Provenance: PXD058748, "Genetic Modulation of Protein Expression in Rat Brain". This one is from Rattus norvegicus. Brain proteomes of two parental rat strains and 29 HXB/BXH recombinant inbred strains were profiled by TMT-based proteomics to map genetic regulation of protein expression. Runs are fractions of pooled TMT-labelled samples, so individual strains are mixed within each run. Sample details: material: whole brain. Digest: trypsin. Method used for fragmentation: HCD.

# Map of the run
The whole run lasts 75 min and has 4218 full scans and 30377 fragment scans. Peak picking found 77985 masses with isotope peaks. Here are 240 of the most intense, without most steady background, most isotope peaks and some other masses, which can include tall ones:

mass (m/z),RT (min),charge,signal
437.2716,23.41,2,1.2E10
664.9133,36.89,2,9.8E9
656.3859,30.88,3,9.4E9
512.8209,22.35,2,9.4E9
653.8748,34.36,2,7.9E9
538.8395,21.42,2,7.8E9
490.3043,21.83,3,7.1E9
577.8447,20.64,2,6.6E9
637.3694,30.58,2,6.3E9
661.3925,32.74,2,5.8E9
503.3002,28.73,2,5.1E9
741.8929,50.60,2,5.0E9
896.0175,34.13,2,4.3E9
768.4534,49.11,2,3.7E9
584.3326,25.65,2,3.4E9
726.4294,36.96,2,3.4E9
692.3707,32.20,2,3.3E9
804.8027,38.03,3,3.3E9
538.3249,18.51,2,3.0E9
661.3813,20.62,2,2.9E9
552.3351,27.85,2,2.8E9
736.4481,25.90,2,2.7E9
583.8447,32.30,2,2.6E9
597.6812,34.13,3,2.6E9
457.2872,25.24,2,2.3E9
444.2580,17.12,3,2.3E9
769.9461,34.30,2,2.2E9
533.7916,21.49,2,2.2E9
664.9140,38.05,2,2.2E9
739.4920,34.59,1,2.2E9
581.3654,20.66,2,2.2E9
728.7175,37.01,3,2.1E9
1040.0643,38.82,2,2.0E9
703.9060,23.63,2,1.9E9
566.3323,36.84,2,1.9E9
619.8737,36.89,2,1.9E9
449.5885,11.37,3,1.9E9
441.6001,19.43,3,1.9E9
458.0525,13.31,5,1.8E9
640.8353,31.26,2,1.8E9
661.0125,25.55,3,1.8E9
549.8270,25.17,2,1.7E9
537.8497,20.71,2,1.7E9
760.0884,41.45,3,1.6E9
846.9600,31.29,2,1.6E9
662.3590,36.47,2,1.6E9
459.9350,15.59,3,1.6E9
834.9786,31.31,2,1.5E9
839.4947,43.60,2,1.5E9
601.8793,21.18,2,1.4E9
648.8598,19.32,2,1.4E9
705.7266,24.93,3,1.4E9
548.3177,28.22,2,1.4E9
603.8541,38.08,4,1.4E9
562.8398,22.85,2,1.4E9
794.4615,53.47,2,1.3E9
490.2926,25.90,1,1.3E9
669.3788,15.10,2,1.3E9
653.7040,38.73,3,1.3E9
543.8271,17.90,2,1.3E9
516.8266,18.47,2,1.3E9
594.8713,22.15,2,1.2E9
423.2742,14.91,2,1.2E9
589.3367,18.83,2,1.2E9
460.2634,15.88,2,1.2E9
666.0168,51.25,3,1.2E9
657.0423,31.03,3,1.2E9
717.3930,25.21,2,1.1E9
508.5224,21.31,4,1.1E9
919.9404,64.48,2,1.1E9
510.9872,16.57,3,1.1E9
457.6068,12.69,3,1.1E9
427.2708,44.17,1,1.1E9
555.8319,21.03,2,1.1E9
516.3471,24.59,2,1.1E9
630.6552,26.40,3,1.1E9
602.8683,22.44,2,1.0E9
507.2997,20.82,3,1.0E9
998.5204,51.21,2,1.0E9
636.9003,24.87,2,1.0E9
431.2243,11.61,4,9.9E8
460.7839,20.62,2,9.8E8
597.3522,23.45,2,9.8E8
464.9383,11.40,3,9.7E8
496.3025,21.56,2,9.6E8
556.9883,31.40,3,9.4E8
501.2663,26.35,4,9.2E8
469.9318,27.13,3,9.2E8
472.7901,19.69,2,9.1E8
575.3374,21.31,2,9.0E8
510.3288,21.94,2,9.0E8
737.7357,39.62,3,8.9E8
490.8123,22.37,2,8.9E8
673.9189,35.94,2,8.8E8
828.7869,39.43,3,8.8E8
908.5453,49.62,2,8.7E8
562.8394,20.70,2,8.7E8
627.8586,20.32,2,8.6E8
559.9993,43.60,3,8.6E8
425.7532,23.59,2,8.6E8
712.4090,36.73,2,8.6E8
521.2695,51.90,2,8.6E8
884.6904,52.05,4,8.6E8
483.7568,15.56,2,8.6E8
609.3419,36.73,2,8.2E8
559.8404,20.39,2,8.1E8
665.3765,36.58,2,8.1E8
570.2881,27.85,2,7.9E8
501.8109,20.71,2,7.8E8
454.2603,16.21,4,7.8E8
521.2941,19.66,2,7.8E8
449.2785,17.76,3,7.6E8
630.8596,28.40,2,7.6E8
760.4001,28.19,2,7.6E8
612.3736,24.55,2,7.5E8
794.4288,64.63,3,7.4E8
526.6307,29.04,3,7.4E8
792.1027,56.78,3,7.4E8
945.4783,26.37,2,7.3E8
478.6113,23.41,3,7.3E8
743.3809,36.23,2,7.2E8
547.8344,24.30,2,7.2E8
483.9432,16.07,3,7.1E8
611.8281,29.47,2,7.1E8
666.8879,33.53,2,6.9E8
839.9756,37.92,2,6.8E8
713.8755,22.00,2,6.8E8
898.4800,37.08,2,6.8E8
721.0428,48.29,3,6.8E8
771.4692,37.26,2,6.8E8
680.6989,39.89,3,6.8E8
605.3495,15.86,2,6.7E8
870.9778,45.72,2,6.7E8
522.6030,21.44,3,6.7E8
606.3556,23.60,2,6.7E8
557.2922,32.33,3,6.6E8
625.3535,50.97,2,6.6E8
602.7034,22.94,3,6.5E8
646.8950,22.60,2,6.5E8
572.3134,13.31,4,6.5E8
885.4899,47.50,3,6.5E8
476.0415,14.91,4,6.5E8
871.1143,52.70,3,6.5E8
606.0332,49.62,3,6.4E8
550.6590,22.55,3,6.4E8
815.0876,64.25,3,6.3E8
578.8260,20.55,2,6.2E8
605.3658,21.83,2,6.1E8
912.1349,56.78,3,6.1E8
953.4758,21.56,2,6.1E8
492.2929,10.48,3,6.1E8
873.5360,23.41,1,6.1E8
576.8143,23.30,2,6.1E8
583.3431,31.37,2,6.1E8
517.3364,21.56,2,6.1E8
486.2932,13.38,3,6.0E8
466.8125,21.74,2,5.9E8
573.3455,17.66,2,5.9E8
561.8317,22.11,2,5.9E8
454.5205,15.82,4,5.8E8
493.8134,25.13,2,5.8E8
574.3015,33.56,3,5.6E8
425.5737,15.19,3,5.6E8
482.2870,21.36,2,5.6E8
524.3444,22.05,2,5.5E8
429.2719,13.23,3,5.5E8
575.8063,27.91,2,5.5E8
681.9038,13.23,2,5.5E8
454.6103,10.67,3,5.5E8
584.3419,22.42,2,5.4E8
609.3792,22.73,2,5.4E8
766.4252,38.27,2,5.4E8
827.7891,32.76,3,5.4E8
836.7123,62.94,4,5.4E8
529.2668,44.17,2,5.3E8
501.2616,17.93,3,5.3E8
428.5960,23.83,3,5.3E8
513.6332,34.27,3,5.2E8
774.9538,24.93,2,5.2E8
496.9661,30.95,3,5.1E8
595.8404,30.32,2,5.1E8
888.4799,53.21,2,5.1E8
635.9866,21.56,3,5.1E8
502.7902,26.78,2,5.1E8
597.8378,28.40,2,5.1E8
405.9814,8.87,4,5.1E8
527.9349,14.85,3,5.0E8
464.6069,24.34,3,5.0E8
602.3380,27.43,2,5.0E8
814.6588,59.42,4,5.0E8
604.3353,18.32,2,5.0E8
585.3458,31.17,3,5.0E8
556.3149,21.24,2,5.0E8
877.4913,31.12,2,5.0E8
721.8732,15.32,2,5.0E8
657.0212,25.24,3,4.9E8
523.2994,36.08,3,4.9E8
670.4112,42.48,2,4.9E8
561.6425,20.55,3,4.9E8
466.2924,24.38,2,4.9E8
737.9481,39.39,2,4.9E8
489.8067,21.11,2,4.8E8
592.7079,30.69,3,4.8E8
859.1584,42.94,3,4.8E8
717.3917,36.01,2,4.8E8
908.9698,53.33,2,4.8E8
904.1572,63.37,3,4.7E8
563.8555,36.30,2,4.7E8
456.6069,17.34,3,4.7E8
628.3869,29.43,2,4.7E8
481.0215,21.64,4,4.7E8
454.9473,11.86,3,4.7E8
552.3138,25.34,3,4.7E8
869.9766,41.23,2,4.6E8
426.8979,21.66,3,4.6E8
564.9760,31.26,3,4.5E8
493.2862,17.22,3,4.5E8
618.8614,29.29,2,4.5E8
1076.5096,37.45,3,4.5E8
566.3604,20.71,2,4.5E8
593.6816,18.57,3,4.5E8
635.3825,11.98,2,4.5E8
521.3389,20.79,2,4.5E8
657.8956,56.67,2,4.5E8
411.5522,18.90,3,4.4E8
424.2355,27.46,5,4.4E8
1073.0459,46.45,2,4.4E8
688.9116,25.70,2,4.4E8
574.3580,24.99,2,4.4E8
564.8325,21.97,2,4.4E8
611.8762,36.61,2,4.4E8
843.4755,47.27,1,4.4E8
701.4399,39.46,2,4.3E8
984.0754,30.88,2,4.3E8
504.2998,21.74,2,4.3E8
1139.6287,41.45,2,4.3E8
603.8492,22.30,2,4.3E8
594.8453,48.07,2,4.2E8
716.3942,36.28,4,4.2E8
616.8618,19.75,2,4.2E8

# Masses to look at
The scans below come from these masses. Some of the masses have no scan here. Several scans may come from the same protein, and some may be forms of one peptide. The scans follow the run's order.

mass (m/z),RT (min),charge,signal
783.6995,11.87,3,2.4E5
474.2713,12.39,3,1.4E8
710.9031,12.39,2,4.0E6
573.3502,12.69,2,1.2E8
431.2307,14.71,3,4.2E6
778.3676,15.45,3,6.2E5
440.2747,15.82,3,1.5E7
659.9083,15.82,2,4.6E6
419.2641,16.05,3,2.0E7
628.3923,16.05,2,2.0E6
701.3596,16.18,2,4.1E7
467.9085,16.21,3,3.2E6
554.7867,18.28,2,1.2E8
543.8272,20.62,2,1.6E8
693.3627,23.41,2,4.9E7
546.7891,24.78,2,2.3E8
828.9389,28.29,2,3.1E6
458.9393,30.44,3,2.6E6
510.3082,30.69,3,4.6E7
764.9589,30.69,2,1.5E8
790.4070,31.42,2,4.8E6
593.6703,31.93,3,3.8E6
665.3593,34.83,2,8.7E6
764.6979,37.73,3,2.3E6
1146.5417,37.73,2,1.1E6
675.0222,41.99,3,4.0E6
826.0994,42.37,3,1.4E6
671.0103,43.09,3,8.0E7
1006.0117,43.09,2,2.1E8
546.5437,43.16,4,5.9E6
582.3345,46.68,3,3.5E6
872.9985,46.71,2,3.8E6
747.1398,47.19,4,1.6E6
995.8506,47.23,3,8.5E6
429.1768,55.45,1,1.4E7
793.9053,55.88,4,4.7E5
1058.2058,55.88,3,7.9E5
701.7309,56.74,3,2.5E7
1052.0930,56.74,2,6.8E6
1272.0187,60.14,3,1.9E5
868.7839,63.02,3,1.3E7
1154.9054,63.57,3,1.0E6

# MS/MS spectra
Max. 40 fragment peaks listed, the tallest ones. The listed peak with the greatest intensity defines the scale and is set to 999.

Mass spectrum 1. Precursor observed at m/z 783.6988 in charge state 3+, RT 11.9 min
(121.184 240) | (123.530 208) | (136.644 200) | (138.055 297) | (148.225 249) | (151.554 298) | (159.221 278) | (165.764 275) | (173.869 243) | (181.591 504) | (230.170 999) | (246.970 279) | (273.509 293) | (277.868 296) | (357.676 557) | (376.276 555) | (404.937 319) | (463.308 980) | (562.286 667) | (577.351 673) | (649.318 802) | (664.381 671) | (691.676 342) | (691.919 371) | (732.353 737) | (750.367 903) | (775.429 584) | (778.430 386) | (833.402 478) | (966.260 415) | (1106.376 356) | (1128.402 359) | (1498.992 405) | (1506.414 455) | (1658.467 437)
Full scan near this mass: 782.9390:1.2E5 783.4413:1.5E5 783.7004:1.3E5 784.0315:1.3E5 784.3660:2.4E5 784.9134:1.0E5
Matched peaks: y1 at 376.276; y2 at 463.308; y3 at 577.351; y4 at 664.381; y5 at 778.430; b4 at 562.286; b5 at 649.318; b6 at 750.367; b6-H2O at 732.353; b7-CH4SO at 833.402; tag ion at 230.170
First choice: [TMT6plex]-MSGGSTM[Oxidation]SSGGGNTNNSNSK[TMT6plex] (confidence 90%)

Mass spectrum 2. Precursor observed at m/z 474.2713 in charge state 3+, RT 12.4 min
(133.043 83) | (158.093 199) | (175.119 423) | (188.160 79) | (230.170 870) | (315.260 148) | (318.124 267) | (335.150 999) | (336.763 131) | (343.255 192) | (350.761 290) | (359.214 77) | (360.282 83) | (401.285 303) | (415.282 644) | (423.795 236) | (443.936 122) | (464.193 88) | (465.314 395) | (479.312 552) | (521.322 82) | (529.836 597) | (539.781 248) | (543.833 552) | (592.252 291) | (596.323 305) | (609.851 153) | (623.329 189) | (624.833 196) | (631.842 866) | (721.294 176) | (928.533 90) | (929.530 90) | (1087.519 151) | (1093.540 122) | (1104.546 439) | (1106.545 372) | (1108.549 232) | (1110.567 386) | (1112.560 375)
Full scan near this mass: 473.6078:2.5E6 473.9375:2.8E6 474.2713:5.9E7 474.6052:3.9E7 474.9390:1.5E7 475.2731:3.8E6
Matched peaks: y1 at 175.119; y2 at 335.150; y3 at 464.193; y4 at 592.252; y5 at 721.294; y6^2 at 539.781; b1 at 343.255; b2^2 at 350.761; b3^2 at 415.282; b4^2 at 479.312; b5^2 at 543.833; y1-NH3 at 158.093; y2-NH3 at 318.124; a1 at 315.260; imm C(cam) at 133.043; tag ion at 230.170
First choice: [TMT6plex]-LK[TMT6plex]EQEC[Carbamidomethyl]R (confidence 99%)

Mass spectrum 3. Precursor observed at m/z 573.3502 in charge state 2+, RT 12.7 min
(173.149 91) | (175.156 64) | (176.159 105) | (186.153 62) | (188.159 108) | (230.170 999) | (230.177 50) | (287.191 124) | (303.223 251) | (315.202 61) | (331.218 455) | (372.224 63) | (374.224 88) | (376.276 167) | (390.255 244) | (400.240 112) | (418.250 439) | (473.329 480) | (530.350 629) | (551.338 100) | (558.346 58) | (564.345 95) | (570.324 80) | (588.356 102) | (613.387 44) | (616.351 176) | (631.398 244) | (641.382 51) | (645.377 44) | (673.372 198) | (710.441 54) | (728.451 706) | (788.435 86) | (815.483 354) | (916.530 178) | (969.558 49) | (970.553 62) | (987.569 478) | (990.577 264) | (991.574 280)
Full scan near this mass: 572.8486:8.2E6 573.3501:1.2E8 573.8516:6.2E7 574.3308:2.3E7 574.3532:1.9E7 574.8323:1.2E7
Matched peaks: y1 at 376.276; y2 at 473.329; y3 at 530.350; y4 at 631.398; y5 at 728.451; y6 at 815.483; b1 at 331.218; b2 at 418.250; b4 at 616.351; b5 at 673.372; y4-H2O at 613.387; y5-H2O at 710.441; b2-H2O at 400.240; a1 at 303.223; a2 at 390.255; a4 at 588.356; a5 at 645.377; prec-H2O^2 at 564.345; tag ion at 230.170
First choice: [TMT6plex]-TSPTGPK[TMT6plex] (confidence 99%)

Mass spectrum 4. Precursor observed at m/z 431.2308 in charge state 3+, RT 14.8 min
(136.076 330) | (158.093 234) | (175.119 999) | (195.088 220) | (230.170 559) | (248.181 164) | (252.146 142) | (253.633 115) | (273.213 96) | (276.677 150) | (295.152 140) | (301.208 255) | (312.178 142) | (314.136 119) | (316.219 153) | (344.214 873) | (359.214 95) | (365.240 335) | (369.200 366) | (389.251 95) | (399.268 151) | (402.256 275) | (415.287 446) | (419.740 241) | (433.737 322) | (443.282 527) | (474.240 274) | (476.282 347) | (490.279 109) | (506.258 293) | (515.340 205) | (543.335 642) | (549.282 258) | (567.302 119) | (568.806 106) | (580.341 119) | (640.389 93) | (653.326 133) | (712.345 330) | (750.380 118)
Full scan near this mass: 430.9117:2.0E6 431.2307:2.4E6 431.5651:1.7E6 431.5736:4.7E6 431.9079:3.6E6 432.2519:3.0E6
Matched peaks: y1 at 175.119; y3 at 389.251; y4 at 549.282; y5 at 712.345; b1 at 344.214; b2 at 443.282; b3 at 580.341; y1-NH3 at 158.093; a1 at 316.219; a2 at 415.287; imm Y at 136.076; tag ion at 230.170
First choice: [TMT6plex]-NVHYC[Carbamidomethyl]TLR (confidence 99%)
Likely co-fragmented peptide: [TMT6plex]-AELPFHGHR/3 at m/z 431.57, with y2 at 312.178; y3 at 369.200; y4 at 506.258; b3 at 543.335; b4 at 640.389; y5 at 653.326; y6 at 750.380

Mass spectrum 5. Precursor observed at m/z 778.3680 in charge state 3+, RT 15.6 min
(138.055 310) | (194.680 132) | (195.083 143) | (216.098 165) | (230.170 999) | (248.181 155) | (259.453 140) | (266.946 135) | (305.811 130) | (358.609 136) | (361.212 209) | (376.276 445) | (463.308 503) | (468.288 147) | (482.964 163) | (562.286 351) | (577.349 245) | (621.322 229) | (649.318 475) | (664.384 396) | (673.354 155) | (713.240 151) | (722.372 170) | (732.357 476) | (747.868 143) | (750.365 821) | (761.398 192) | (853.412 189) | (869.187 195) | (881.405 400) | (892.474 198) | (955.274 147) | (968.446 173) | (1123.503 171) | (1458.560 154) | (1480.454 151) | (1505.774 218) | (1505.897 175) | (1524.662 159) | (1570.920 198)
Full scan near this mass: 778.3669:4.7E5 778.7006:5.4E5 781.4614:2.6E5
Against scan 1, the neutral mass is about 15.99 Da lighter. Recurring here: scan 1's b4, b5, b6, y1, y2, y3 and y4.
Matched peaks: y1 at 376.276; y2 at 463.308; y3 at 577.349; y4 at 664.384; y6 at 892.474; b1 at 361.212; b4 at 562.286; b5 at 649.318; b6 at 750.365; b7 at 881.405; b8 at 968.446; y5-NH3 at 761.398; b6-H2O at 732.357; a5 at 621.322; a6 at 722.372; a7 at 853.412; int NT at 216.098; tag ion at 230.170
First choice: [TMT6plex]-MSGGSTMSSGGGNTNNSNSK[TMT6plex] (confidence 99%)

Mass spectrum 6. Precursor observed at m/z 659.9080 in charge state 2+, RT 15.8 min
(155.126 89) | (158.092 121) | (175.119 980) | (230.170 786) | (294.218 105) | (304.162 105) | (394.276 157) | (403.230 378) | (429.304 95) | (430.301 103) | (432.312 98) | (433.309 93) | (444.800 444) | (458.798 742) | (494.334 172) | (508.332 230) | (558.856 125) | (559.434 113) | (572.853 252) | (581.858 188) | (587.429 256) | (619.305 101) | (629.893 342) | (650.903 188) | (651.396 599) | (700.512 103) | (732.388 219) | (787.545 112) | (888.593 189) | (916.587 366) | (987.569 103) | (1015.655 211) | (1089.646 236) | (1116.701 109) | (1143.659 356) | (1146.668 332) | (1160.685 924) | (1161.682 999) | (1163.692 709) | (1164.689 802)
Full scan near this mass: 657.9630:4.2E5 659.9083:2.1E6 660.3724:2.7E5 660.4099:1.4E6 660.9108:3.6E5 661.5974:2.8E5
Matched peaks: y1 at 175.119; y2 at 304.162; y3 at 403.230; y5 at 619.305; y6 at 732.388; b1 at 587.429; b2 at 700.512; b3 at 787.545; b4 at 916.587; b4^2 at 458.798; b5 at 1015.655; b5^2 at 508.332; b6^2 at 572.853; y1-NH3 at 158.092; a1 at 559.434; a4 at 888.593; prec-H2O^2 at 650.903; prec-NH3^2 at 651.396; tag ion at 230.170
First choice: [TMT6plex]-K[TMT6plex]LSEVER (confidence 98%)

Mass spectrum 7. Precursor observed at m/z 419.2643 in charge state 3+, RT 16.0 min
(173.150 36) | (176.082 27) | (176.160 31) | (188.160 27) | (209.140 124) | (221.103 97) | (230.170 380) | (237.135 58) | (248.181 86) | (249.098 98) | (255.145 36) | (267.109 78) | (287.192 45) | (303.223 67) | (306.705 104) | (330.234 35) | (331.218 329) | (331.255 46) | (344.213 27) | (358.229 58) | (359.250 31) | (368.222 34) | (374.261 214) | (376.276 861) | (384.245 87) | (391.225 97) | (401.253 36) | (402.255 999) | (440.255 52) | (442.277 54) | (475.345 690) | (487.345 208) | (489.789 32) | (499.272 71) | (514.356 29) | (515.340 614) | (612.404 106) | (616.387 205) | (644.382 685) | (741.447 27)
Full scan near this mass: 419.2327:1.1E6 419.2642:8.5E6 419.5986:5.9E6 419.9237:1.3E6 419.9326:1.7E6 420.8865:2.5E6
Matched peaks: y1 at 376.276; y2 at 475.345; y3 at 612.404; y3^2 at 306.705; y4 at 741.447; b1 at 331.218; b2 at 402.255; b3 at 515.340; b4 at 644.382; b5^2 at 391.225; y1-NH3 at 359.250; b2-H2O at 384.245; a1 at 303.223; a2 at 374.261; a3 at 487.345; a4 at 616.387; int HV-CO at 209.140; int HV at 237.135; int EH-H2O at 249.098; int EH at 267.109; tag ion at 230.170
First choice: [TMT6plex]-TAIEHVK[TMT6plex] (confidence 99%)

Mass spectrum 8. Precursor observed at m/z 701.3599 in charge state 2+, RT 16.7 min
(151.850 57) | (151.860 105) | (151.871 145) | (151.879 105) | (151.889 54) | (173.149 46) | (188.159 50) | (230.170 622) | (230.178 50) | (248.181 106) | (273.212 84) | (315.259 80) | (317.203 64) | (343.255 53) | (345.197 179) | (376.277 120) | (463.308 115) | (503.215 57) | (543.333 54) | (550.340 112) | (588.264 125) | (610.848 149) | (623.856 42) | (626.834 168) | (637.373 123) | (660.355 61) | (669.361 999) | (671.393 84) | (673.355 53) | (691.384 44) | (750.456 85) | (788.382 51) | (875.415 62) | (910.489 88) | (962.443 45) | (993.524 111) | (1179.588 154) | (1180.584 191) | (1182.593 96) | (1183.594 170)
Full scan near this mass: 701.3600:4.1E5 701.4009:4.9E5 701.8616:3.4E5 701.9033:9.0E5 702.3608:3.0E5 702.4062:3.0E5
Matched peaks: y1 at 376.277; y2 at 463.308; y3 at 550.340; y4 at 637.373; y5 at 750.456; y6 at 910.489; b1 at 345.197; y7-CH4SO at 993.524; b3-CH4SO at 588.264; b5-CH4SO at 788.382; b6-CH4SO at 875.415; b7-CH4SO at 962.443; a1 at 317.203; prec-CH4SO^2 at 669.361; tag ion at 230.170
First choice: [TMT6plex]-DM[Oxidation]C[Carbamidomethyl]LSSSK[TMT6plex] (confidence 99%)

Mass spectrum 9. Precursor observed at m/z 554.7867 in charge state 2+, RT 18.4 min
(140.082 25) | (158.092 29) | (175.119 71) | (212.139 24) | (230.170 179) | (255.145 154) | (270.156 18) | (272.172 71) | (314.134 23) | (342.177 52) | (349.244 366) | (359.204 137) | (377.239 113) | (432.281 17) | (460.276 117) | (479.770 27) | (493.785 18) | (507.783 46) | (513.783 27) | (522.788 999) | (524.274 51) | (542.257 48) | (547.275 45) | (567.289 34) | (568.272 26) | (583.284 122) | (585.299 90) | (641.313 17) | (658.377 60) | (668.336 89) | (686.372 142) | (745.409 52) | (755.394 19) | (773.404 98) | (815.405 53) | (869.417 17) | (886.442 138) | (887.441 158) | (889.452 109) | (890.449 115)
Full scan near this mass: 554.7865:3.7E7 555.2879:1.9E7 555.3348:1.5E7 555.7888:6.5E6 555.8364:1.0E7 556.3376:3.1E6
Matched peaks: y1 at 175.119; y2 at 272.172; y3 at 359.204; y5 at 585.299; b1 at 377.239; b2 at 524.274; y1-NH3 at 158.092; y2-NH3 at 255.145; y3-NH3 at 342.177; y5-H2O at 567.289; y5-NH3 at 568.272; y6-CH4SO at 668.336; b2-CH4SO at 460.276; b4-CH4SO at 686.372; b5-CH4SO at 773.404; a1 at 349.244; prec-CH4SO^2 at 522.788; int PES at 314.134; tag ion at 230.170
First choice: [TMT6plex]-FM[Oxidation]PESPR (confidence 99%)

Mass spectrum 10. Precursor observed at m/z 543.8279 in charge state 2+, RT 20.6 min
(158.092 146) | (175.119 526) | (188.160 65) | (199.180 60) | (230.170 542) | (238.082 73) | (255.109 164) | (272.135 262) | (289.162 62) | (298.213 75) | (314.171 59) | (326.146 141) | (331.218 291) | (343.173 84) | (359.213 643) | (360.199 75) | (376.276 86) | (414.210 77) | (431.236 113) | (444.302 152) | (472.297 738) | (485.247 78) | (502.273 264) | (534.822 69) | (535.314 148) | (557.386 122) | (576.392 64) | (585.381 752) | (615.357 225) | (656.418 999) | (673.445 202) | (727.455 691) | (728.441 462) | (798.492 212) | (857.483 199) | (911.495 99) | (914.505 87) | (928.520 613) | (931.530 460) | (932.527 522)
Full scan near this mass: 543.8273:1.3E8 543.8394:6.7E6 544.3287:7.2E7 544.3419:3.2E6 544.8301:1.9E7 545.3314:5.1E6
Matched peaks: y1 at 175.119; y2 at 289.162; y3 at 360.199; y4 at 431.236; y5 at 502.273; y6 at 615.357; y7 at 728.441; b1 at 359.213; b2 at 472.297; b3 at 585.381; b4 at 656.418; b5 at 727.455; b6 at 798.492; y1-NH3 at 158.092; y2-NH3 at 272.135; y3-NH3 at 343.173; y4-NH3 at 414.210; y5-NH3 at 485.247; a1 at 331.218; a2 at 444.302; a3 at 557.386; prec-H2O^2 at 534.822; prec-NH3^2 at 535.314; int LIA at 298.213; tag ion at 230.170
First choice: [TMT6plex]-ELIAAANR (confidence 99%)

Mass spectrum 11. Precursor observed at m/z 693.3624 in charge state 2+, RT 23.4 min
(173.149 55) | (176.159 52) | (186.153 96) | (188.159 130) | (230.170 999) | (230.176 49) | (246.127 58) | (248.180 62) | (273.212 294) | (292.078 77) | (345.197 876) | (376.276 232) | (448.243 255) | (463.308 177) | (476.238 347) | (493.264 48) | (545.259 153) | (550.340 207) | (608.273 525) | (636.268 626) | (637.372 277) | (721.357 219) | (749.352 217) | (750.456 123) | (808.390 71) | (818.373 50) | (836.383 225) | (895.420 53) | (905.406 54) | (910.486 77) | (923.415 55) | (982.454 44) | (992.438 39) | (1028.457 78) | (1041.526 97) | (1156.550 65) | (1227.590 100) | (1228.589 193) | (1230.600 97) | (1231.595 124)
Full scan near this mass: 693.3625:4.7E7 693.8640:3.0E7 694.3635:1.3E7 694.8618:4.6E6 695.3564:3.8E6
Relative to scan 8, this peptide measures about 16.00 Da lighter. Recurring here: scan 8's b1, y1, y2, y3, y4, y5 and y6.
Matched peaks: y1 at 376.276; y2 at 463.308; y3 at 550.340; y4 at 637.372; y5 at 750.456; y6 at 910.486; y7 at 1041.526; b1 at 345.197; b2 at 476.238; b3 at 636.268; b4 at 749.352; b5 at 836.383; b6 at 923.415; b5-H2O at 818.373; b6-H2O at 905.406; b7-H2O at 992.438; a2 at 448.243; a3 at 608.273; a4 at 721.357; a5 at 808.390; a6 at 895.420; int MC[Carbamidomethyl] at 292.078; tag ion at 230.170
First choice: [TMT6plex]-DMC[Carbamidomethyl]LSSSK[TMT6plex] (confidence 99%)

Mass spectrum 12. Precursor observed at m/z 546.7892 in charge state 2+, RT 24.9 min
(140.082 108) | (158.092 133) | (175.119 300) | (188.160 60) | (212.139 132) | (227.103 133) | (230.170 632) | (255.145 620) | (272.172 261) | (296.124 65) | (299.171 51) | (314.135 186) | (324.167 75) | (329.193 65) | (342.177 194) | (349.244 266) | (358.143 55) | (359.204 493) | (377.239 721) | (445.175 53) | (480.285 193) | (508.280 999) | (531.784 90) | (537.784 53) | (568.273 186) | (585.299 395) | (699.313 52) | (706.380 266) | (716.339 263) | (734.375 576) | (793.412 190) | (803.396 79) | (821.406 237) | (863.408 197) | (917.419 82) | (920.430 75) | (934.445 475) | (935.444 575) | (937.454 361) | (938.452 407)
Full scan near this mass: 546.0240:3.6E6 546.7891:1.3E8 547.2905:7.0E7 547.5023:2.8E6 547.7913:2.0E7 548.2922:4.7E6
Compared with scan 9, this peptide measures about 15.99 Da lighter. The peaks in common include scan 9's b1, y1, y2, y3 and y5. Shifted by that mass: scan 9's b2 to 508.280.
Matched peaks: y1 at 175.119; y2 at 272.172; y3 at 359.204; y5 at 585.299; y6 at 716.339; b1 at 377.239; b2 at 508.280; b4 at 734.375; b5 at 821.406; y1-NH3 at 158.092; y2-NH3 at 255.145; y3-NH3 at 342.177; y5-NH3 at 568.273; y6-NH3 at 699.313; b5-H2O at 803.396; a1 at 349.244; a2 at 480.285; a4 at 706.380; a5 at 793.412; prec-H2O^2 at 537.784; int PE at 227.103; int PES-H2O at 296.124; int PES at 314.135; int MPE at 358.143; int MPES at 445.175; tag ion at 230.170
First choice: [TMT6plex]-FMPESPR (confidence 99%)

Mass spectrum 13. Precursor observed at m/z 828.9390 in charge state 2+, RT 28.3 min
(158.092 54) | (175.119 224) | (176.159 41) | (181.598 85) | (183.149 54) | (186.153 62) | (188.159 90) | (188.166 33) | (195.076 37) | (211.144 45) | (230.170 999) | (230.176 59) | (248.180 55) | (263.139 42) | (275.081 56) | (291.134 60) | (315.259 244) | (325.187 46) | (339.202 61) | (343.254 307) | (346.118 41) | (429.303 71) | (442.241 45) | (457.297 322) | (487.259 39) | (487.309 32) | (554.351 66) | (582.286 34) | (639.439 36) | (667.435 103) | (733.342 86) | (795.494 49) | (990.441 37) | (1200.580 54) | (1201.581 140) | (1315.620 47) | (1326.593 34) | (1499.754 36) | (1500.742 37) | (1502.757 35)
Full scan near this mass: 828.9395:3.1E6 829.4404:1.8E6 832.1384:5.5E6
Matched peaks: y1 at 175.119; y6 at 733.342; y8 at 990.441; y10 at 1200.580; b1 at 343.254; b2 at 457.297; b3 at 554.351; b4 at 667.435; b5 at 795.494; y1-NH3 at 158.092; y4-NH3 at 442.241; a1 at 315.259; a2 at 429.303; a4 at 639.439; int PL-CO at 183.149; int PL at 211.144; int NC[Carbamidomethyl] at 275.081; int NPL at 325.187; int PLQ at 339.202; int C[Carbamidomethyl]NA at 346.118; int PLQEN at 582.286; tag ion at 230.170
First choice: [TMT6plex]-LNPLQENC[Carbamidomethyl]NAVR (confidence 99%)

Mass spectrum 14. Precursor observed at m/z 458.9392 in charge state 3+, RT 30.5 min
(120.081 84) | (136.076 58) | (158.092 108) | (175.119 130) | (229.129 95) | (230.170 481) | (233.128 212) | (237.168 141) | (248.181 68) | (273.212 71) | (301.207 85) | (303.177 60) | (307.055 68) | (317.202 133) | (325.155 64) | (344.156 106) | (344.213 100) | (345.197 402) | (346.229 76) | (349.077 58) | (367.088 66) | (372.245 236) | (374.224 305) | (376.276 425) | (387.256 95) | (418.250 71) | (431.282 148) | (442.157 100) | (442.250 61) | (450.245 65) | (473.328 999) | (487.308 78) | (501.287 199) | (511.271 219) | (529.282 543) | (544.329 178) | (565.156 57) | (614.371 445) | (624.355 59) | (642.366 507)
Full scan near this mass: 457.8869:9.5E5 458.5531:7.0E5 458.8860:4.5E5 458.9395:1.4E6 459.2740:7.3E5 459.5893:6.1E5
Matched peaks: y1 at 376.276; y2 at 473.328; y2^2 at 237.168; b1 at 345.197; b2 at 442.250; b3 at 529.282; b4 at 642.366; b3-H2O at 511.271; b4-H2O at 624.355; a1 at 317.202; a3 at 501.287; a4 at 614.371; imm Y at 136.076; tag ion at 230.170
First choice: [TMT6plex]-DPSLPYPK[TMT6plex] (confidence 98%)

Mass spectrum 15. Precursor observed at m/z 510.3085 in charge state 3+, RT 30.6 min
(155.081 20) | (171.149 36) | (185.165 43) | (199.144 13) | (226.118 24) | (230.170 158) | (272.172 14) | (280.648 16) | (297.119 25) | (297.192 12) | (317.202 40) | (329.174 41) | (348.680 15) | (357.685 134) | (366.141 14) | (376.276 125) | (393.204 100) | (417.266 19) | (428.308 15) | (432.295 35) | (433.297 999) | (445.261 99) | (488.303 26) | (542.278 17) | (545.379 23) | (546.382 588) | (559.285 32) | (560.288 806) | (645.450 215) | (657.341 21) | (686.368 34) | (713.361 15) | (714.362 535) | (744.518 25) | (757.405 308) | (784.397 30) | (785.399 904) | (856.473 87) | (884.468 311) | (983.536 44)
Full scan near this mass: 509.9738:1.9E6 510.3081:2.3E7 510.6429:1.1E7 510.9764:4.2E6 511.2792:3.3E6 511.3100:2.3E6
Matched peaks: y1 at 376.276; y2 at 433.297; y3 at 546.382; y4 at 645.450; y5 at 744.518; b1 at 317.202; b2 at 445.261; b3 at 560.288; b4 at 657.341; b5 at 714.362; b6 at 785.399; b7 at 884.468; b8 at 983.536; b3-H2O at 542.278; a2 at 417.266; a5 at 686.368; a6 at 757.405; a7 at 856.473; int PG at 155.081; int VV-CO at 171.149; int VV at 199.144; int PGA at 226.118; tag ion at 230.170
First choice: [TMT6plex]-SQDPGAVVLGK[TMT6plex] (confidence 99%)

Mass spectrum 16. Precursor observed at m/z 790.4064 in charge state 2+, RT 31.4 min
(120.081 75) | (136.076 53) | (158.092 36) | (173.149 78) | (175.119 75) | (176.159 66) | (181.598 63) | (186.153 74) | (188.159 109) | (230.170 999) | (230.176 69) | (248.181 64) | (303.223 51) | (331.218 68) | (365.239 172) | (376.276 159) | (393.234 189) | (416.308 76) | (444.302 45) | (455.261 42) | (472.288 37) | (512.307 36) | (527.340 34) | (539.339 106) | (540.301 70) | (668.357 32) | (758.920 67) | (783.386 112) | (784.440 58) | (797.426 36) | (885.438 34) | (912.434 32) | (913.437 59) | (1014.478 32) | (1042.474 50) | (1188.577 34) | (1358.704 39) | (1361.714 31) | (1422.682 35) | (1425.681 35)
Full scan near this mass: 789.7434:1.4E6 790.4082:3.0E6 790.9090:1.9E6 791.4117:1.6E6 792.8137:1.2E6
Matched peaks: y1 at 376.276; y2 at 539.339; y4 at 797.426; b1 at 393.234; b2 at 540.301; b3 at 668.357; b4 at 783.386; b5 at 912.434; a1 at 365.239; a2 at 512.307; imm F at 120.081; imm Y at 136.076; tag ion at 230.170
First choice: [TMT6plex]-YFQDEEYK[TMT6plex] (confidence 99%)

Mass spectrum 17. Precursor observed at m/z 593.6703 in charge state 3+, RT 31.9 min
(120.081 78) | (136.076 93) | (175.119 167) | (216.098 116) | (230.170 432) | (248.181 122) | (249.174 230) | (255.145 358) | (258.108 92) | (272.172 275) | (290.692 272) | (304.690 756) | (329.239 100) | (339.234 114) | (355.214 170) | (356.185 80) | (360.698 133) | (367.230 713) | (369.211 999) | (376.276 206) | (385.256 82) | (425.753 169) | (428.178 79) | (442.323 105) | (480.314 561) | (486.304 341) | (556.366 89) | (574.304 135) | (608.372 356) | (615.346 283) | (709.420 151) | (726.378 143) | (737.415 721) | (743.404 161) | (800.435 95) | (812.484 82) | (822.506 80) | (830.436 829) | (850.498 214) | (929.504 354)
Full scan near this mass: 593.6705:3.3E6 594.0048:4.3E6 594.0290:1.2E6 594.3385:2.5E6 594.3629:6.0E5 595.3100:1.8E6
Matched peaks: y1 at 175.119; y2 at 272.172; y3 at 385.256; y4 at 486.304; y5 at 615.346; y6 at 743.404; y7 at 830.436; y8 at 929.504; b1 at 367.230; b2 at 480.314; b3 at 608.372; b3^2 at 304.690; b4 at 737.415; b4^2 at 369.211; b5 at 850.498; b5^2 at 425.753; y2-NH3 at 255.145; y6-NH3 at 726.378; b4-NH3^2 at 360.698; a1 at 339.234; a4 at 709.420; a5 at 822.506; int SQ at 216.098; int QE at 258.108; tag ion at 230.170
First choice: [TMT6plex]-HLQELVSQETLPR (confidence 99%)

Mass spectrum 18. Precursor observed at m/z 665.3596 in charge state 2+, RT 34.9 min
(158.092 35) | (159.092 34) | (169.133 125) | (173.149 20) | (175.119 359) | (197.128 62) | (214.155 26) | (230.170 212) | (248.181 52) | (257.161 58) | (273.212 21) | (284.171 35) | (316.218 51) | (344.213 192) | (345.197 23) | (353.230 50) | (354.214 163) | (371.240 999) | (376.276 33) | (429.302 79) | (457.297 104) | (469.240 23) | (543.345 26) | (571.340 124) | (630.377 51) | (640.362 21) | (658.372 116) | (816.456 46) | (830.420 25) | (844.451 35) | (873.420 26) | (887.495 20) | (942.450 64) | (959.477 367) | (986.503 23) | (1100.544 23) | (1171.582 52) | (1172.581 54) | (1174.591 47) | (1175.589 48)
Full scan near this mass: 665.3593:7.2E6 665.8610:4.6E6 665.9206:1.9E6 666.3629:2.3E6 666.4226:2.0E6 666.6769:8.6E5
Matched peaks: y1 at 175.119; y3 at 371.240; y7 at 873.420; y8 at 986.503; b1 at 344.213; b2 at 457.297; b3 at 571.340; b4 at 658.372; b5 at 844.451; b6 at 959.477; y1-NH3 at 158.092; y2-NH3 at 257.161; y3-H2O at 353.230; y3-NH3 at 354.214; y4-NH3 at 469.240; b4-H2O at 640.362; b6-NH3 at 942.450; a1 at 316.218; a2 at 429.302; a3 at 543.345; a4 at 630.377; a5 at 816.456; int PV-CO at 169.133; int PV at 197.128; imm W at 159.092; tag ion at 230.170
First choice: [TMT6plex]-NLNSWDPVR (confidence 99%)

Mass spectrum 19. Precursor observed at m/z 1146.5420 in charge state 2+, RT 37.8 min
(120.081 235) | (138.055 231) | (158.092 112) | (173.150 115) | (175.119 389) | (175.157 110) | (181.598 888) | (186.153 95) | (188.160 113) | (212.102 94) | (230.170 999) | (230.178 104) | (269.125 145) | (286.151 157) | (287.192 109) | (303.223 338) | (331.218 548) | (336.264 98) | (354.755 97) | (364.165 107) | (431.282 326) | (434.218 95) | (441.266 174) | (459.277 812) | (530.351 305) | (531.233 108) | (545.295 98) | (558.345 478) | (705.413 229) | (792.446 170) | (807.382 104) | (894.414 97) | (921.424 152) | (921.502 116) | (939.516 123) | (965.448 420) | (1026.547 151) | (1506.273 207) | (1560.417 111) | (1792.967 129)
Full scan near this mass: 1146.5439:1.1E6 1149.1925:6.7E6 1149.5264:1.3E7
Matched peaks: y1 at 175.119; y3 at 434.218; y7 at 807.382; y8 at 894.414; y9 at 965.448; b1 at 331.218; b2 at 459.277; b3 at 558.345; b4 at 705.413; b5 at 792.446; b6 at 939.516; b7 at 1026.547; y1-NH3 at 158.092; y2-NH3 at 286.151; y4-NH3 at 531.233; b2-H2O at 441.266; b6-H2O at 921.502; a1 at 303.223; a2 at 431.282; a3 at 530.351; imm F at 120.081; tag ion at 230.170
First choice: [TMT6plex]-TQVFSFSEGDASSATNMQR (confidence 99%)

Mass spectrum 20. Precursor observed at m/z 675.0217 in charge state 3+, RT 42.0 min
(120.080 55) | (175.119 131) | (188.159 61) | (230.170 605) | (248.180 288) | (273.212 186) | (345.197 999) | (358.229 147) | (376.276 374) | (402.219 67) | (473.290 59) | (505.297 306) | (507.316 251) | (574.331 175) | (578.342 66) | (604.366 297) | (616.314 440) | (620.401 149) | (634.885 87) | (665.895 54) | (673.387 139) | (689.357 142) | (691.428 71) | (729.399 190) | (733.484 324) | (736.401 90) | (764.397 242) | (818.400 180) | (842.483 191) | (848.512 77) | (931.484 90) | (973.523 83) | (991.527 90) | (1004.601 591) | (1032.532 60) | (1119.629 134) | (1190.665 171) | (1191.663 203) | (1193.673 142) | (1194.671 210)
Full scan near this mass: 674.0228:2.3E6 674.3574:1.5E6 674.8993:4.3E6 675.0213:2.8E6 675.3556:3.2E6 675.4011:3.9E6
Matched peaks: y1 at 175.119; y5 at 574.331; y6 at 689.357; y7 at 818.400; y8 at 931.484; y9 at 1032.532; b1 at 358.229; b2 at 505.297; b3 at 604.366; b4 at 764.397; b6 at 991.527; a4 at 736.401; imm F at 120.080; tag ion at 230.170
First choice: [TMT6plex]-QFVC[Carbamidomethyl]INTLEDTQAVR (confidence 99%)

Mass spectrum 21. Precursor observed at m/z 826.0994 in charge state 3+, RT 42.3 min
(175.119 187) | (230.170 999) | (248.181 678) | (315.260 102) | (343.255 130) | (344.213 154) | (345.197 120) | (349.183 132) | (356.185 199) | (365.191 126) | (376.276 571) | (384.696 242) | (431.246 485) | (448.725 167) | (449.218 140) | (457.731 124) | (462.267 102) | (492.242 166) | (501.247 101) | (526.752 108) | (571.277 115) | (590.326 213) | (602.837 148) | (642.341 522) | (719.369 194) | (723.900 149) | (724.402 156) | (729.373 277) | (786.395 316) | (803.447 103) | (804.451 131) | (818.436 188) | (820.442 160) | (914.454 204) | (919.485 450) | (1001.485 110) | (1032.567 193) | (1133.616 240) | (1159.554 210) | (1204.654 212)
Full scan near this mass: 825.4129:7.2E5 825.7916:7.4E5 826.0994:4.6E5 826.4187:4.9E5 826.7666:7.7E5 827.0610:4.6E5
Matched peaks: y1 at 175.119; y3 at 349.183; y4 at 462.267; y5 at 590.326; y6 at 719.369; y7 at 818.436; y8 at 919.485; y9 at 1032.567; y10 at 1133.616; y11 at 1204.654; b1 at 344.213; b2 at 431.246; b4 at 642.341; b5 at 729.373; b6 at 786.395; b7 at 914.454; b8 at 1001.485; b10 at 1159.554; tag ion at 230.170
First choice: [TMT6plex]-NSPNSGQSSALATLTVEQLSSR (confidence 99%)

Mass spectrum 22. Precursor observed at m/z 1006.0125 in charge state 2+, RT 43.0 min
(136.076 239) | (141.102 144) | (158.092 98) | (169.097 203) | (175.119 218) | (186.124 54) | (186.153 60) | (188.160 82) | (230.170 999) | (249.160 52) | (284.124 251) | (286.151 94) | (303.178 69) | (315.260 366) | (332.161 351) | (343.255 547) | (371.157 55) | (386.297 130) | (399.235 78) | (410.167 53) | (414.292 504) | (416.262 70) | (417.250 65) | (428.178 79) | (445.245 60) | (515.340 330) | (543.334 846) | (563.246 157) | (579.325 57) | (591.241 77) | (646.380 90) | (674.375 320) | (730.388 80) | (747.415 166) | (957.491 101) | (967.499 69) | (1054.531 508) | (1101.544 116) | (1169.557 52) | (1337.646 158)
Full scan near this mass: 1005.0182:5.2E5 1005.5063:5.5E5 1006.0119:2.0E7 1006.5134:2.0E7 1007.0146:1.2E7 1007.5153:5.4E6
Matched peaks: y1 at 175.119; y3 at 303.178; y4 at 416.262; y5 at 579.325; y7 at 747.415; y9 at 967.499; y10 at 1054.531; y11 at 1169.557; y13 at 1337.646; b1 at 343.255; b2 at 414.292; b3 at 543.334; b4 at 674.375; b7 at 957.491; b9 at 1101.544; y1-NH3 at 158.092; y3-NH3 at 286.151; y4-NH3 at 399.235; y7-NH3 at 730.388; a1 at 315.260; a2 at 386.297; a3 at 515.340; a4 at 646.380; int PA-CO at 141.102; int PA at 169.097; int PAD at 284.124; int YPA at 332.161; int PADS at 371.157; int PADSG at 428.178; int PAYL at 445.245; int PADSGY at 591.241; imm Y at 136.076; tag ion at 230.170
First choice: [TMT6plex]-LAEMPADSGYPAYLGAR (confidence 99%)

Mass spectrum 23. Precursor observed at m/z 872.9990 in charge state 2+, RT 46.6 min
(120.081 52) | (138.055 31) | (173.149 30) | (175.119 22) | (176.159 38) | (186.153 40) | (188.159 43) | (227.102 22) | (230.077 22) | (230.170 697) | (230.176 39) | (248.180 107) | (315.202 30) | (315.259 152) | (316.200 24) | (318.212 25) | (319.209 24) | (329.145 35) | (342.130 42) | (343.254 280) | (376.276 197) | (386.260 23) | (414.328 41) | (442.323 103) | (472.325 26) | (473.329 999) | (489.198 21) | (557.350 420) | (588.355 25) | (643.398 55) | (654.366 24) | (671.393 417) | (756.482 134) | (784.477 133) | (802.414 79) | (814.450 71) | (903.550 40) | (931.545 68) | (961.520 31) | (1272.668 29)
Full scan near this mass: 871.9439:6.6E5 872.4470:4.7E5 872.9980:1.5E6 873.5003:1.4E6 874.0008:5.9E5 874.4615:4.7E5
Matched peaks: y1 at 376.276; y2 at 473.329; y3 at 588.355; y5 at 814.450; y6 at 961.520; b1 at 343.254; b2 at 442.323; b3 at 557.350; b4 at 671.393; b5 at 784.477; b6 at 931.545; b9 at 1272.668; b4-NH3 at 654.366; a1 at 315.259; a2 at 414.328; a4 at 643.398; a5 at 756.482; a6 at 903.550; int PE at 227.102; int DN at 230.077; int VDN at 329.145; int PED at 342.130; int FPED at 489.198; imm F at 120.081; tag ion at 230.170
First choice: [TMT6plex]-LVDNIFPEDPK[TMT6plex] (confidence 99%)

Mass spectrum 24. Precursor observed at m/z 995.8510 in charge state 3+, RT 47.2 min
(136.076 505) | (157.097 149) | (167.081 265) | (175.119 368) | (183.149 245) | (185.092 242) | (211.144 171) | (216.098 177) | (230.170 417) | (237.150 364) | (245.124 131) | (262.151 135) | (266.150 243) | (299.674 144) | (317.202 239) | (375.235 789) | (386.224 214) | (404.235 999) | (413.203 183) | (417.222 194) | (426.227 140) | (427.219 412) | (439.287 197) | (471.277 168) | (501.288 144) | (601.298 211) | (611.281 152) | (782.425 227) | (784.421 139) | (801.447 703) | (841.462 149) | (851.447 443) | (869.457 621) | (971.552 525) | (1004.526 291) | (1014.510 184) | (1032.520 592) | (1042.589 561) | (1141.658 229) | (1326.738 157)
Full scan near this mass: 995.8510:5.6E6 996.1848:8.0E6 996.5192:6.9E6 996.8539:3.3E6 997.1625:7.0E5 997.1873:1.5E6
Matched peaks: y1 at 175.119; y2 at 262.151; y3 at 375.235; y7 at 801.447; y9 at 971.552; y10 at 1042.589; y11 at 1141.658; y14 at 1326.738; b1 at 317.202; b2 at 404.235; b3 at 501.288; b6 at 782.425; b7 at 869.457; b8 at 1032.520; y2-NH3 at 245.124; y7-NH3 at 784.421; b2-H2O at 386.224; b7-H2O at 851.447; b8-H2O at 1014.510; a7 at 841.462; a8 at 1004.526; int SP-CO at 157.097; int SP-H2O at 167.081; int LP-CO at 183.149; int SP at 185.092; int LP at 211.144; int NT at 216.098; int PSVE at 413.203; int PLTD at 427.219; imm Y at 136.076; tag ion at 230.170
First choice: [TMT6plex]-SSPPPSSYPSVENTGGAVAGLPLTDLSR (confidence 99%)

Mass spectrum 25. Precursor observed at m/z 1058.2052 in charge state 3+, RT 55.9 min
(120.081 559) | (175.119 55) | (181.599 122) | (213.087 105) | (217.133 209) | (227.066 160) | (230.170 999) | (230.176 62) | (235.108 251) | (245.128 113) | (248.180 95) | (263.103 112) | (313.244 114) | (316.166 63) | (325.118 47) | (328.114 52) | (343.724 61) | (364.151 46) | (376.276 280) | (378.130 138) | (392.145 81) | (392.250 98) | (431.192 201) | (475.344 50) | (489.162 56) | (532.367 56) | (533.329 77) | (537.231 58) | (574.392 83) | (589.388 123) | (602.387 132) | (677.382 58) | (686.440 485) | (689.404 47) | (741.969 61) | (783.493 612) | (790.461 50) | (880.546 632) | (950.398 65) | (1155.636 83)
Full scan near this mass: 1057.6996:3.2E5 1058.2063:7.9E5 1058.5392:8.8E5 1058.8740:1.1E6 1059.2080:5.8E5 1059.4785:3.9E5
Matched peaks: y1 at 376.276; y2 at 475.344; y3 at 532.367; y4 at 589.388; y5 at 686.440; y5^2 at 343.724; y6 at 783.493; y6^2 at 392.250; y7 at 880.546; b3 at 392.145; b2-H2O at 227.066; b4-H2O at 489.162; a3 at 364.151; int DP at 213.087; int PF-CO at 217.133; int DF-CO at 235.108; int PF at 245.128; int DF at 263.103; int PFA at 316.166; int DPD at 328.114; int DFD at 378.130; int PFAD at 431.192; int PFK[TMT6plex] at 602.387; imm F at 120.081; tag ion at 230.170
First choice: [Acetyl]-SDFDSNPFADPDLNNPFK[TMT6plex]PPPGGVK[TMT6plex] (confidence 90%)

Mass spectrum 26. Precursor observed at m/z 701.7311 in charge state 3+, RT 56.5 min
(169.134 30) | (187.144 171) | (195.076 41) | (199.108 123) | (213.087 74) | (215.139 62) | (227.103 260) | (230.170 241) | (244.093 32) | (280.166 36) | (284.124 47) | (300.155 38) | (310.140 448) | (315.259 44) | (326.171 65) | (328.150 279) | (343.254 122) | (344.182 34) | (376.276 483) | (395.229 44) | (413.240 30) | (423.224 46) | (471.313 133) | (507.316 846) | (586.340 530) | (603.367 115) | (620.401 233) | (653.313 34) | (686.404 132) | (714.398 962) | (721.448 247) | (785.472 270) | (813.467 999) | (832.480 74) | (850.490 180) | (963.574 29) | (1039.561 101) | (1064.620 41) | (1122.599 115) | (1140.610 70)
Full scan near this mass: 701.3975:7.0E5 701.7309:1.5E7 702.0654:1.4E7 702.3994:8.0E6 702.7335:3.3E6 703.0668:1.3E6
Matched peaks: y1 at 376.276; y2 at 507.316; y3 at 620.401; y4 at 721.448; y5 at 850.490; y6 at 963.574; y7 at 1064.620; b1 at 343.254; b2 at 471.313; b3 at 586.340; b4 at 714.398; b5 at 813.467; b7 at 1039.561; b8 at 1140.610; y5-H2O at 832.480; b8-H2O at 1122.599; a1 at 315.259; a4 at 686.404; a5 at 785.472; int TI-CO at 187.144; int PE-CO at 199.108; int TI at 215.139; int PE at 227.103; int QD at 244.093; int PET-H2O at 310.140; int VPE at 326.171; int PET at 328.150; int ETI at 344.182; tag ion at 230.170
First choice: [TMT6plex]-LQDQVPETIETLMK[TMT6plex] (confidence 99%)

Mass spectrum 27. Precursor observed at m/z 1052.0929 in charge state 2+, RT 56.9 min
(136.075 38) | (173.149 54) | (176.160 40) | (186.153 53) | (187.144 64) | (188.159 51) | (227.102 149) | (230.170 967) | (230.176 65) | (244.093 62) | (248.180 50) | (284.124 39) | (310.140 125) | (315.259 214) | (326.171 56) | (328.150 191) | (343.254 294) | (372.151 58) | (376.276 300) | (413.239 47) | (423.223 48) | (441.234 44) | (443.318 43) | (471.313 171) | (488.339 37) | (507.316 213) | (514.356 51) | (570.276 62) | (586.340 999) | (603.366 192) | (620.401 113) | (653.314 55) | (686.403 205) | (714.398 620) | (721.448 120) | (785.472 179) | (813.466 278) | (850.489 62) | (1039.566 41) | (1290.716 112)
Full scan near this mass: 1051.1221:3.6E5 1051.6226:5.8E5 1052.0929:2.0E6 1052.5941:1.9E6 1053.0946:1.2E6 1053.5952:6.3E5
Same neutral mass as scan 26, at another charge and at about the same time. Shared peaks include scan 26's b4, b5, b7, y1, y2, y3, y4 and y5.
Matched peaks: y1 at 376.276; y2 at 507.316; y3 at 620.401; y4 at 721.448; y5 at 850.489; y9 at 1290.716; b1 at 343.254; b2 at 471.313; b3 at 586.340; b4 at 714.398; b5 at 813.466; b7 at 1039.566; a1 at 315.259; a2 at 443.318; a4 at 686.403; a5 at 785.472; int PE at 227.102; int QD at 244.093; int PET-H2O at 310.140; int VPE at 326.171; int PET at 328.150; int QDQ at 372.151; int PETI at 441.234; int PETIE at 570.276; tag ion at 230.170
First choice: [TMT6plex]-LQDQVPETIETLMK[TMT6plex] (confidence 99%)

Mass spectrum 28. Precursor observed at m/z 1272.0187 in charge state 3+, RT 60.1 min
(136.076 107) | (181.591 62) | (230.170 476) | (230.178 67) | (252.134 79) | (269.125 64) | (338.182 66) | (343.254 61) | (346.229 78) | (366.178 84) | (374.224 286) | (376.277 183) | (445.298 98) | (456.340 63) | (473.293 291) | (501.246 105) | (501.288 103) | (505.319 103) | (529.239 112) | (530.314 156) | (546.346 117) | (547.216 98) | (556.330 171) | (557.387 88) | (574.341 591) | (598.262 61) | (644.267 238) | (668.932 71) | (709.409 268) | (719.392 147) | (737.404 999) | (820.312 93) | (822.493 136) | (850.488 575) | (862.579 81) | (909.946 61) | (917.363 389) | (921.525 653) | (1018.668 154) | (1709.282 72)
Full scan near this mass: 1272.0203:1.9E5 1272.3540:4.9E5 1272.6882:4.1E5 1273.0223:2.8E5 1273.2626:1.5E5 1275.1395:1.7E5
Matched peaks: y1 at 376.277; y2 at 505.319; y3 at 862.579; y5 at 1018.668; b2 at 374.224; b3 at 473.293; b4 at 574.341; b5 at 737.404; b6 at 850.488; b7 at 921.525; b4-H2O at 556.330; b5-H2O at 719.392; a2 at 346.229; a3 at 445.298; a4 at 546.346; a5 at 709.409; a6 at 822.493; int PPG at 252.134; int PGN at 269.125; int PPGN at 366.178; int PPGNY at 529.239; int PGNYD at 547.216; int PPGNYD at 644.267; imm Y at 136.076; tag ion at 230.170
First choice: [TMT6plex]-GSVTYIAPPGNYDASDVVLELEFEGVK[TMT6plex]EK[TMT6plex] (confidence 90%)

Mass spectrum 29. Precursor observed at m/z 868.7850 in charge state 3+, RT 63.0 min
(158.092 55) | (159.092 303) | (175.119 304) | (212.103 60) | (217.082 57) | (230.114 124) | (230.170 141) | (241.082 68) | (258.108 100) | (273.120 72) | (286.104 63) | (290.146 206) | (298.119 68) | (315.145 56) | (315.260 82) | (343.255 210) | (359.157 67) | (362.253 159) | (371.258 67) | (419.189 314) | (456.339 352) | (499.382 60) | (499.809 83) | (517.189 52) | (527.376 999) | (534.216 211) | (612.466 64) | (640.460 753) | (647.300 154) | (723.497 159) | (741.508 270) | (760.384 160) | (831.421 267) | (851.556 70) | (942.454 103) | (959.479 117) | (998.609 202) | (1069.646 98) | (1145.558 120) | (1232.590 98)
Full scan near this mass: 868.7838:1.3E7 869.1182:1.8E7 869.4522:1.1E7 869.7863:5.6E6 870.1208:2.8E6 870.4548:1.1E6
Matched peaks: y1 at 175.119; y2 at 290.146; y3 at 419.189; y4 at 534.216; y5 at 647.300; y6 at 760.384; y7 at 831.421; y8 at 959.479; y9 at 1145.558; y10 at 1232.590; b1 at 343.255; b2 at 456.339; b3 at 527.376; b4 at 640.460; b5 at 741.508; b7 at 998.609; b8 at 1069.646; y1-NH3 at 158.092; y2-NH3 at 273.120; y4-NH3 at 517.189; y5-H2O^2 at 315.145; y8-NH3 at 942.454; b5-H2O at 723.497; b6-H2O at 851.556; a1 at 315.260; a3 at 499.382; a4 at 612.466; int TQ-H2O at 212.103; int DT at 217.082; int TQ at 230.114; int QE at 258.108; int TQE at 359.157; imm W at 159.092; tag ion at 230.170
First choice: [TMT6plex]-LLAITQEASDTSWQALIDEDR (confidence 99%)

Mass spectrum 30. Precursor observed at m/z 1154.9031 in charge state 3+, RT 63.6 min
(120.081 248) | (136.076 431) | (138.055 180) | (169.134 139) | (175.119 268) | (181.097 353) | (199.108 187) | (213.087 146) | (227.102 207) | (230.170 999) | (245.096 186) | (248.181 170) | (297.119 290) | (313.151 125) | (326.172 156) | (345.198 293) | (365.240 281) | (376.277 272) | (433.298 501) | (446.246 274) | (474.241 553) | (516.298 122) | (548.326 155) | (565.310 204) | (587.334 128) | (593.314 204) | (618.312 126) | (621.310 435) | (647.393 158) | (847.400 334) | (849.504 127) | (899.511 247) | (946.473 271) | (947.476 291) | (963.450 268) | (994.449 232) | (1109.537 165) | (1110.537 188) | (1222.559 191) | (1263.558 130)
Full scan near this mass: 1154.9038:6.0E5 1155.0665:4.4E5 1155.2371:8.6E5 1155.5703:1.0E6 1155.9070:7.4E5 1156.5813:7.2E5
Matched peaks: y1 at 175.119; y8 at 899.511; b3 at 516.298; b4 at 587.334; b10 at 1263.558; imm F at 120.081; tag ion at 230.170
First choice: [TMT6plex]-QASASEESDEMPVPDSESVFVIPGSALLWR (confidence 60%); alternatively none of these (confidence 40%)

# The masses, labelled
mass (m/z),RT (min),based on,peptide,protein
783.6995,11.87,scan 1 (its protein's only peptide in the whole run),[TMT6plex]-MSGGSTM[Oxidation]SSGGGNTNNSNSK[TMT6plex],Ldb1 (rests on one peptide)
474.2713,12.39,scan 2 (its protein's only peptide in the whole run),[TMT6plex]-LK[TMT6plex]EQEC[Carbamidomethyl]R,Atp6v0d1 (rests on one peptide)
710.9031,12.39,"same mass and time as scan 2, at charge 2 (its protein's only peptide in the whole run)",[TMT6plex]-LK[TMT6plex]EQEC[Carbamidomethyl]R,Atp6v0d1 (rests on one peptide)
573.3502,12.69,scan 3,[TMT6plex]-TSPTGPK[TMT6plex],Mapre3
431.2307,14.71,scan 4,[TMT6plex]-NVHYC[Carbamidomethyl]TLR,Nelfb
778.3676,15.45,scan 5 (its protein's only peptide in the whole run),[TMT6plex]-MSGGSTMSSGGGNTNNSNSK[TMT6plex],Ldb1 (rests on one peptide)
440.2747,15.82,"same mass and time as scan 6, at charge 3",[TMT6plex]-K[TMT6plex]LSEVER,Slmap
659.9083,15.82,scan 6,[TMT6plex]-K[TMT6plex]LSEVER,Slmap
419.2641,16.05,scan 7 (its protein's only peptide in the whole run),[TMT6plex]-TAIEHVK[TMT6plex],Mb21d2 (rests on one peptide)
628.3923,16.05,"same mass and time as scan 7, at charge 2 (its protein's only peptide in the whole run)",[TMT6plex]-TAIEHVK[TMT6plex],Mb21d2 (rests on one peptide)
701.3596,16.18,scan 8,[TMT6plex]-DM[Oxidation]C[Carbamidomethyl]LSSSK[TMT6plex],Sv2b
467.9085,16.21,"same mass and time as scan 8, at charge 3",[TMT6plex]-DM[Oxidation]C[Carbamidomethyl]LSSSK[TMT6plex],Sv2b
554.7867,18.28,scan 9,[TMT6plex]-FM[Oxidation]PESPR,Sv2b (or a close relative)
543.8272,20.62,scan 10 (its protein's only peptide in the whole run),[TMT6plex]-ELIAAANR,Grm3 (rests on one peptide)
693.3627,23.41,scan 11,[TMT6plex]-DMC[Carbamidomethyl]LSSSK[TMT6plex],Sv2b
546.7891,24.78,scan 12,[TMT6plex]-FMPESPR,Sv2b (or a close relative)
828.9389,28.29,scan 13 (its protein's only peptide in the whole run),[TMT6plex]-LNPLQENC[Carbamidomethyl]NAVR,Entrep2 (rests on one peptide)
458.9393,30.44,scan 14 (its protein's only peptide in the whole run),[TMT6plex]-DPSLPYPK[TMT6plex],Washc5 (rests on one peptide)
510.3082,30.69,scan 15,[TMT6plex]-SQDPGAVVLGK[TMT6plex],Atp8a1
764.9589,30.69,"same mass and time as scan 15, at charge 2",[TMT6plex]-SQDPGAVVLGK[TMT6plex],Atp8a1
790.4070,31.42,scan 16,[TMT6plex]-YFQDEEYK[TMT6plex],Sv2b
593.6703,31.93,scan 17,[TMT6plex]-HLQELVSQETLPR,Nelfb
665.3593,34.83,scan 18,[TMT6plex]-NLNSWDPVR,Nlrx1
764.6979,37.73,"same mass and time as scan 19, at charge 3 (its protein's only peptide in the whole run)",[TMT6plex]-TQVFSFSEGDASSATNMQR,Fastkd2 (rests on one peptide)
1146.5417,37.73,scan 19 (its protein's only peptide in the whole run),[TMT6plex]-TQVFSFSEGDASSATNMQR,Fastkd2 (rests on one peptide)
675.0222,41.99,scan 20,[TMT6plex]-QFVC[Carbamidomethyl]INTLEDTQAVR,Wdr47
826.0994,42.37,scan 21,[TMT6plex]-NSPNSGQSSALATLTVEQLSSR,Glcci1
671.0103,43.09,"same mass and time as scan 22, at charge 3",[TMT6plex]-LAEMPADSGYPAYLGAR,Atp6v1a
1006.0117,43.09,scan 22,[TMT6plex]-LAEMPADSGYPAYLGAR,Atp6v1a
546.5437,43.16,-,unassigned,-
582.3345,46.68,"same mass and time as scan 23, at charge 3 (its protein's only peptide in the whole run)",[TMT6plex]-LVDNIFPEDPK[TMT6plex],Efr3a (rests on one peptide)
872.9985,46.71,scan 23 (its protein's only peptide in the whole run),[TMT6plex]-LVDNIFPEDPK[TMT6plex],Efr3a (rests on one peptide)
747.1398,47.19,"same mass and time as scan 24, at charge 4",[TMT6plex]-SSPPPSSYPSVENTGGAVAGLPLTDLSR,Ndufv3
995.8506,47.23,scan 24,[TMT6plex]-SSPPPSSYPSVENTGGAVAGLPLTDLSR,Ndufv3
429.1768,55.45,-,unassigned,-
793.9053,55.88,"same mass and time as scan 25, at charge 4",[Acetyl]-SDFDSNPFADPDLNNPFK[TMT6plex]PPPGGVK[TMT6plex],a variant or close relative of Scamp1
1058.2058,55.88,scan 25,[Acetyl]-SDFDSNPFADPDLNNPFK[TMT6plex]PPPGGVK[TMT6plex],a variant or close relative of Scamp1
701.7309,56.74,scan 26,[TMT6plex]-LQDQVPETIETLMK[TMT6plex],Atp8a1
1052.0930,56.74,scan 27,[TMT6plex]-LQDQVPETIETLMK[TMT6plex],Atp8a1
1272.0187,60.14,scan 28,[TMT6plex]-GSVTYIAPPGNYDASDVVLELEFEGVK[TMT6plex]EK[TMT6plex],Atp6v1a
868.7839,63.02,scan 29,[TMT6plex]-LLAITQEASDTSWQALIDEDR,Slmap
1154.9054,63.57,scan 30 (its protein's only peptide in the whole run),[TMT6plex]-QASASEESDEMPVPDSESVFVIPGSALLWR (uncertain),"Osbpl1a, if the peptide is right (rests on one peptide)"

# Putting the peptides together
- Scans 4 and 17: 2 peptides of Negative elongation factor complex member B (Nelfb, D4ACV0). These scans cover residues 282-289 and 372-384 of its 631 residues.
- Scans 6 and 29: 2 peptides of Sarcolemmal membrane-associated protein (Slmap, P0C219). These scans cover residues 194-214 and 273-279 of its 858 residues.
- Scans 8, 9, 11, 12 and 16: 3 peptides of Synaptic vesicle glycoprotein 2B (Sv2b, Q63564). These scans cover residues 139-146, 296-302 and 417-424 of its 683 residues. 1 of the peptides could also come from a close relative.
- Scans 15, 26 and 27: 2 peptides of Phospholipid-transporting ATPase (Atp8a1, A6JDA0). These scans cover residues 648-661 and 1015-1025 of its 1088 residues.
- Scans 22 and 28: 2 peptides of V-type proton ATPase catalytic subunit A (Atp6v1a, A0A1W2Q641). These scans cover residues 220-248 and 411-427 of its 663 residues.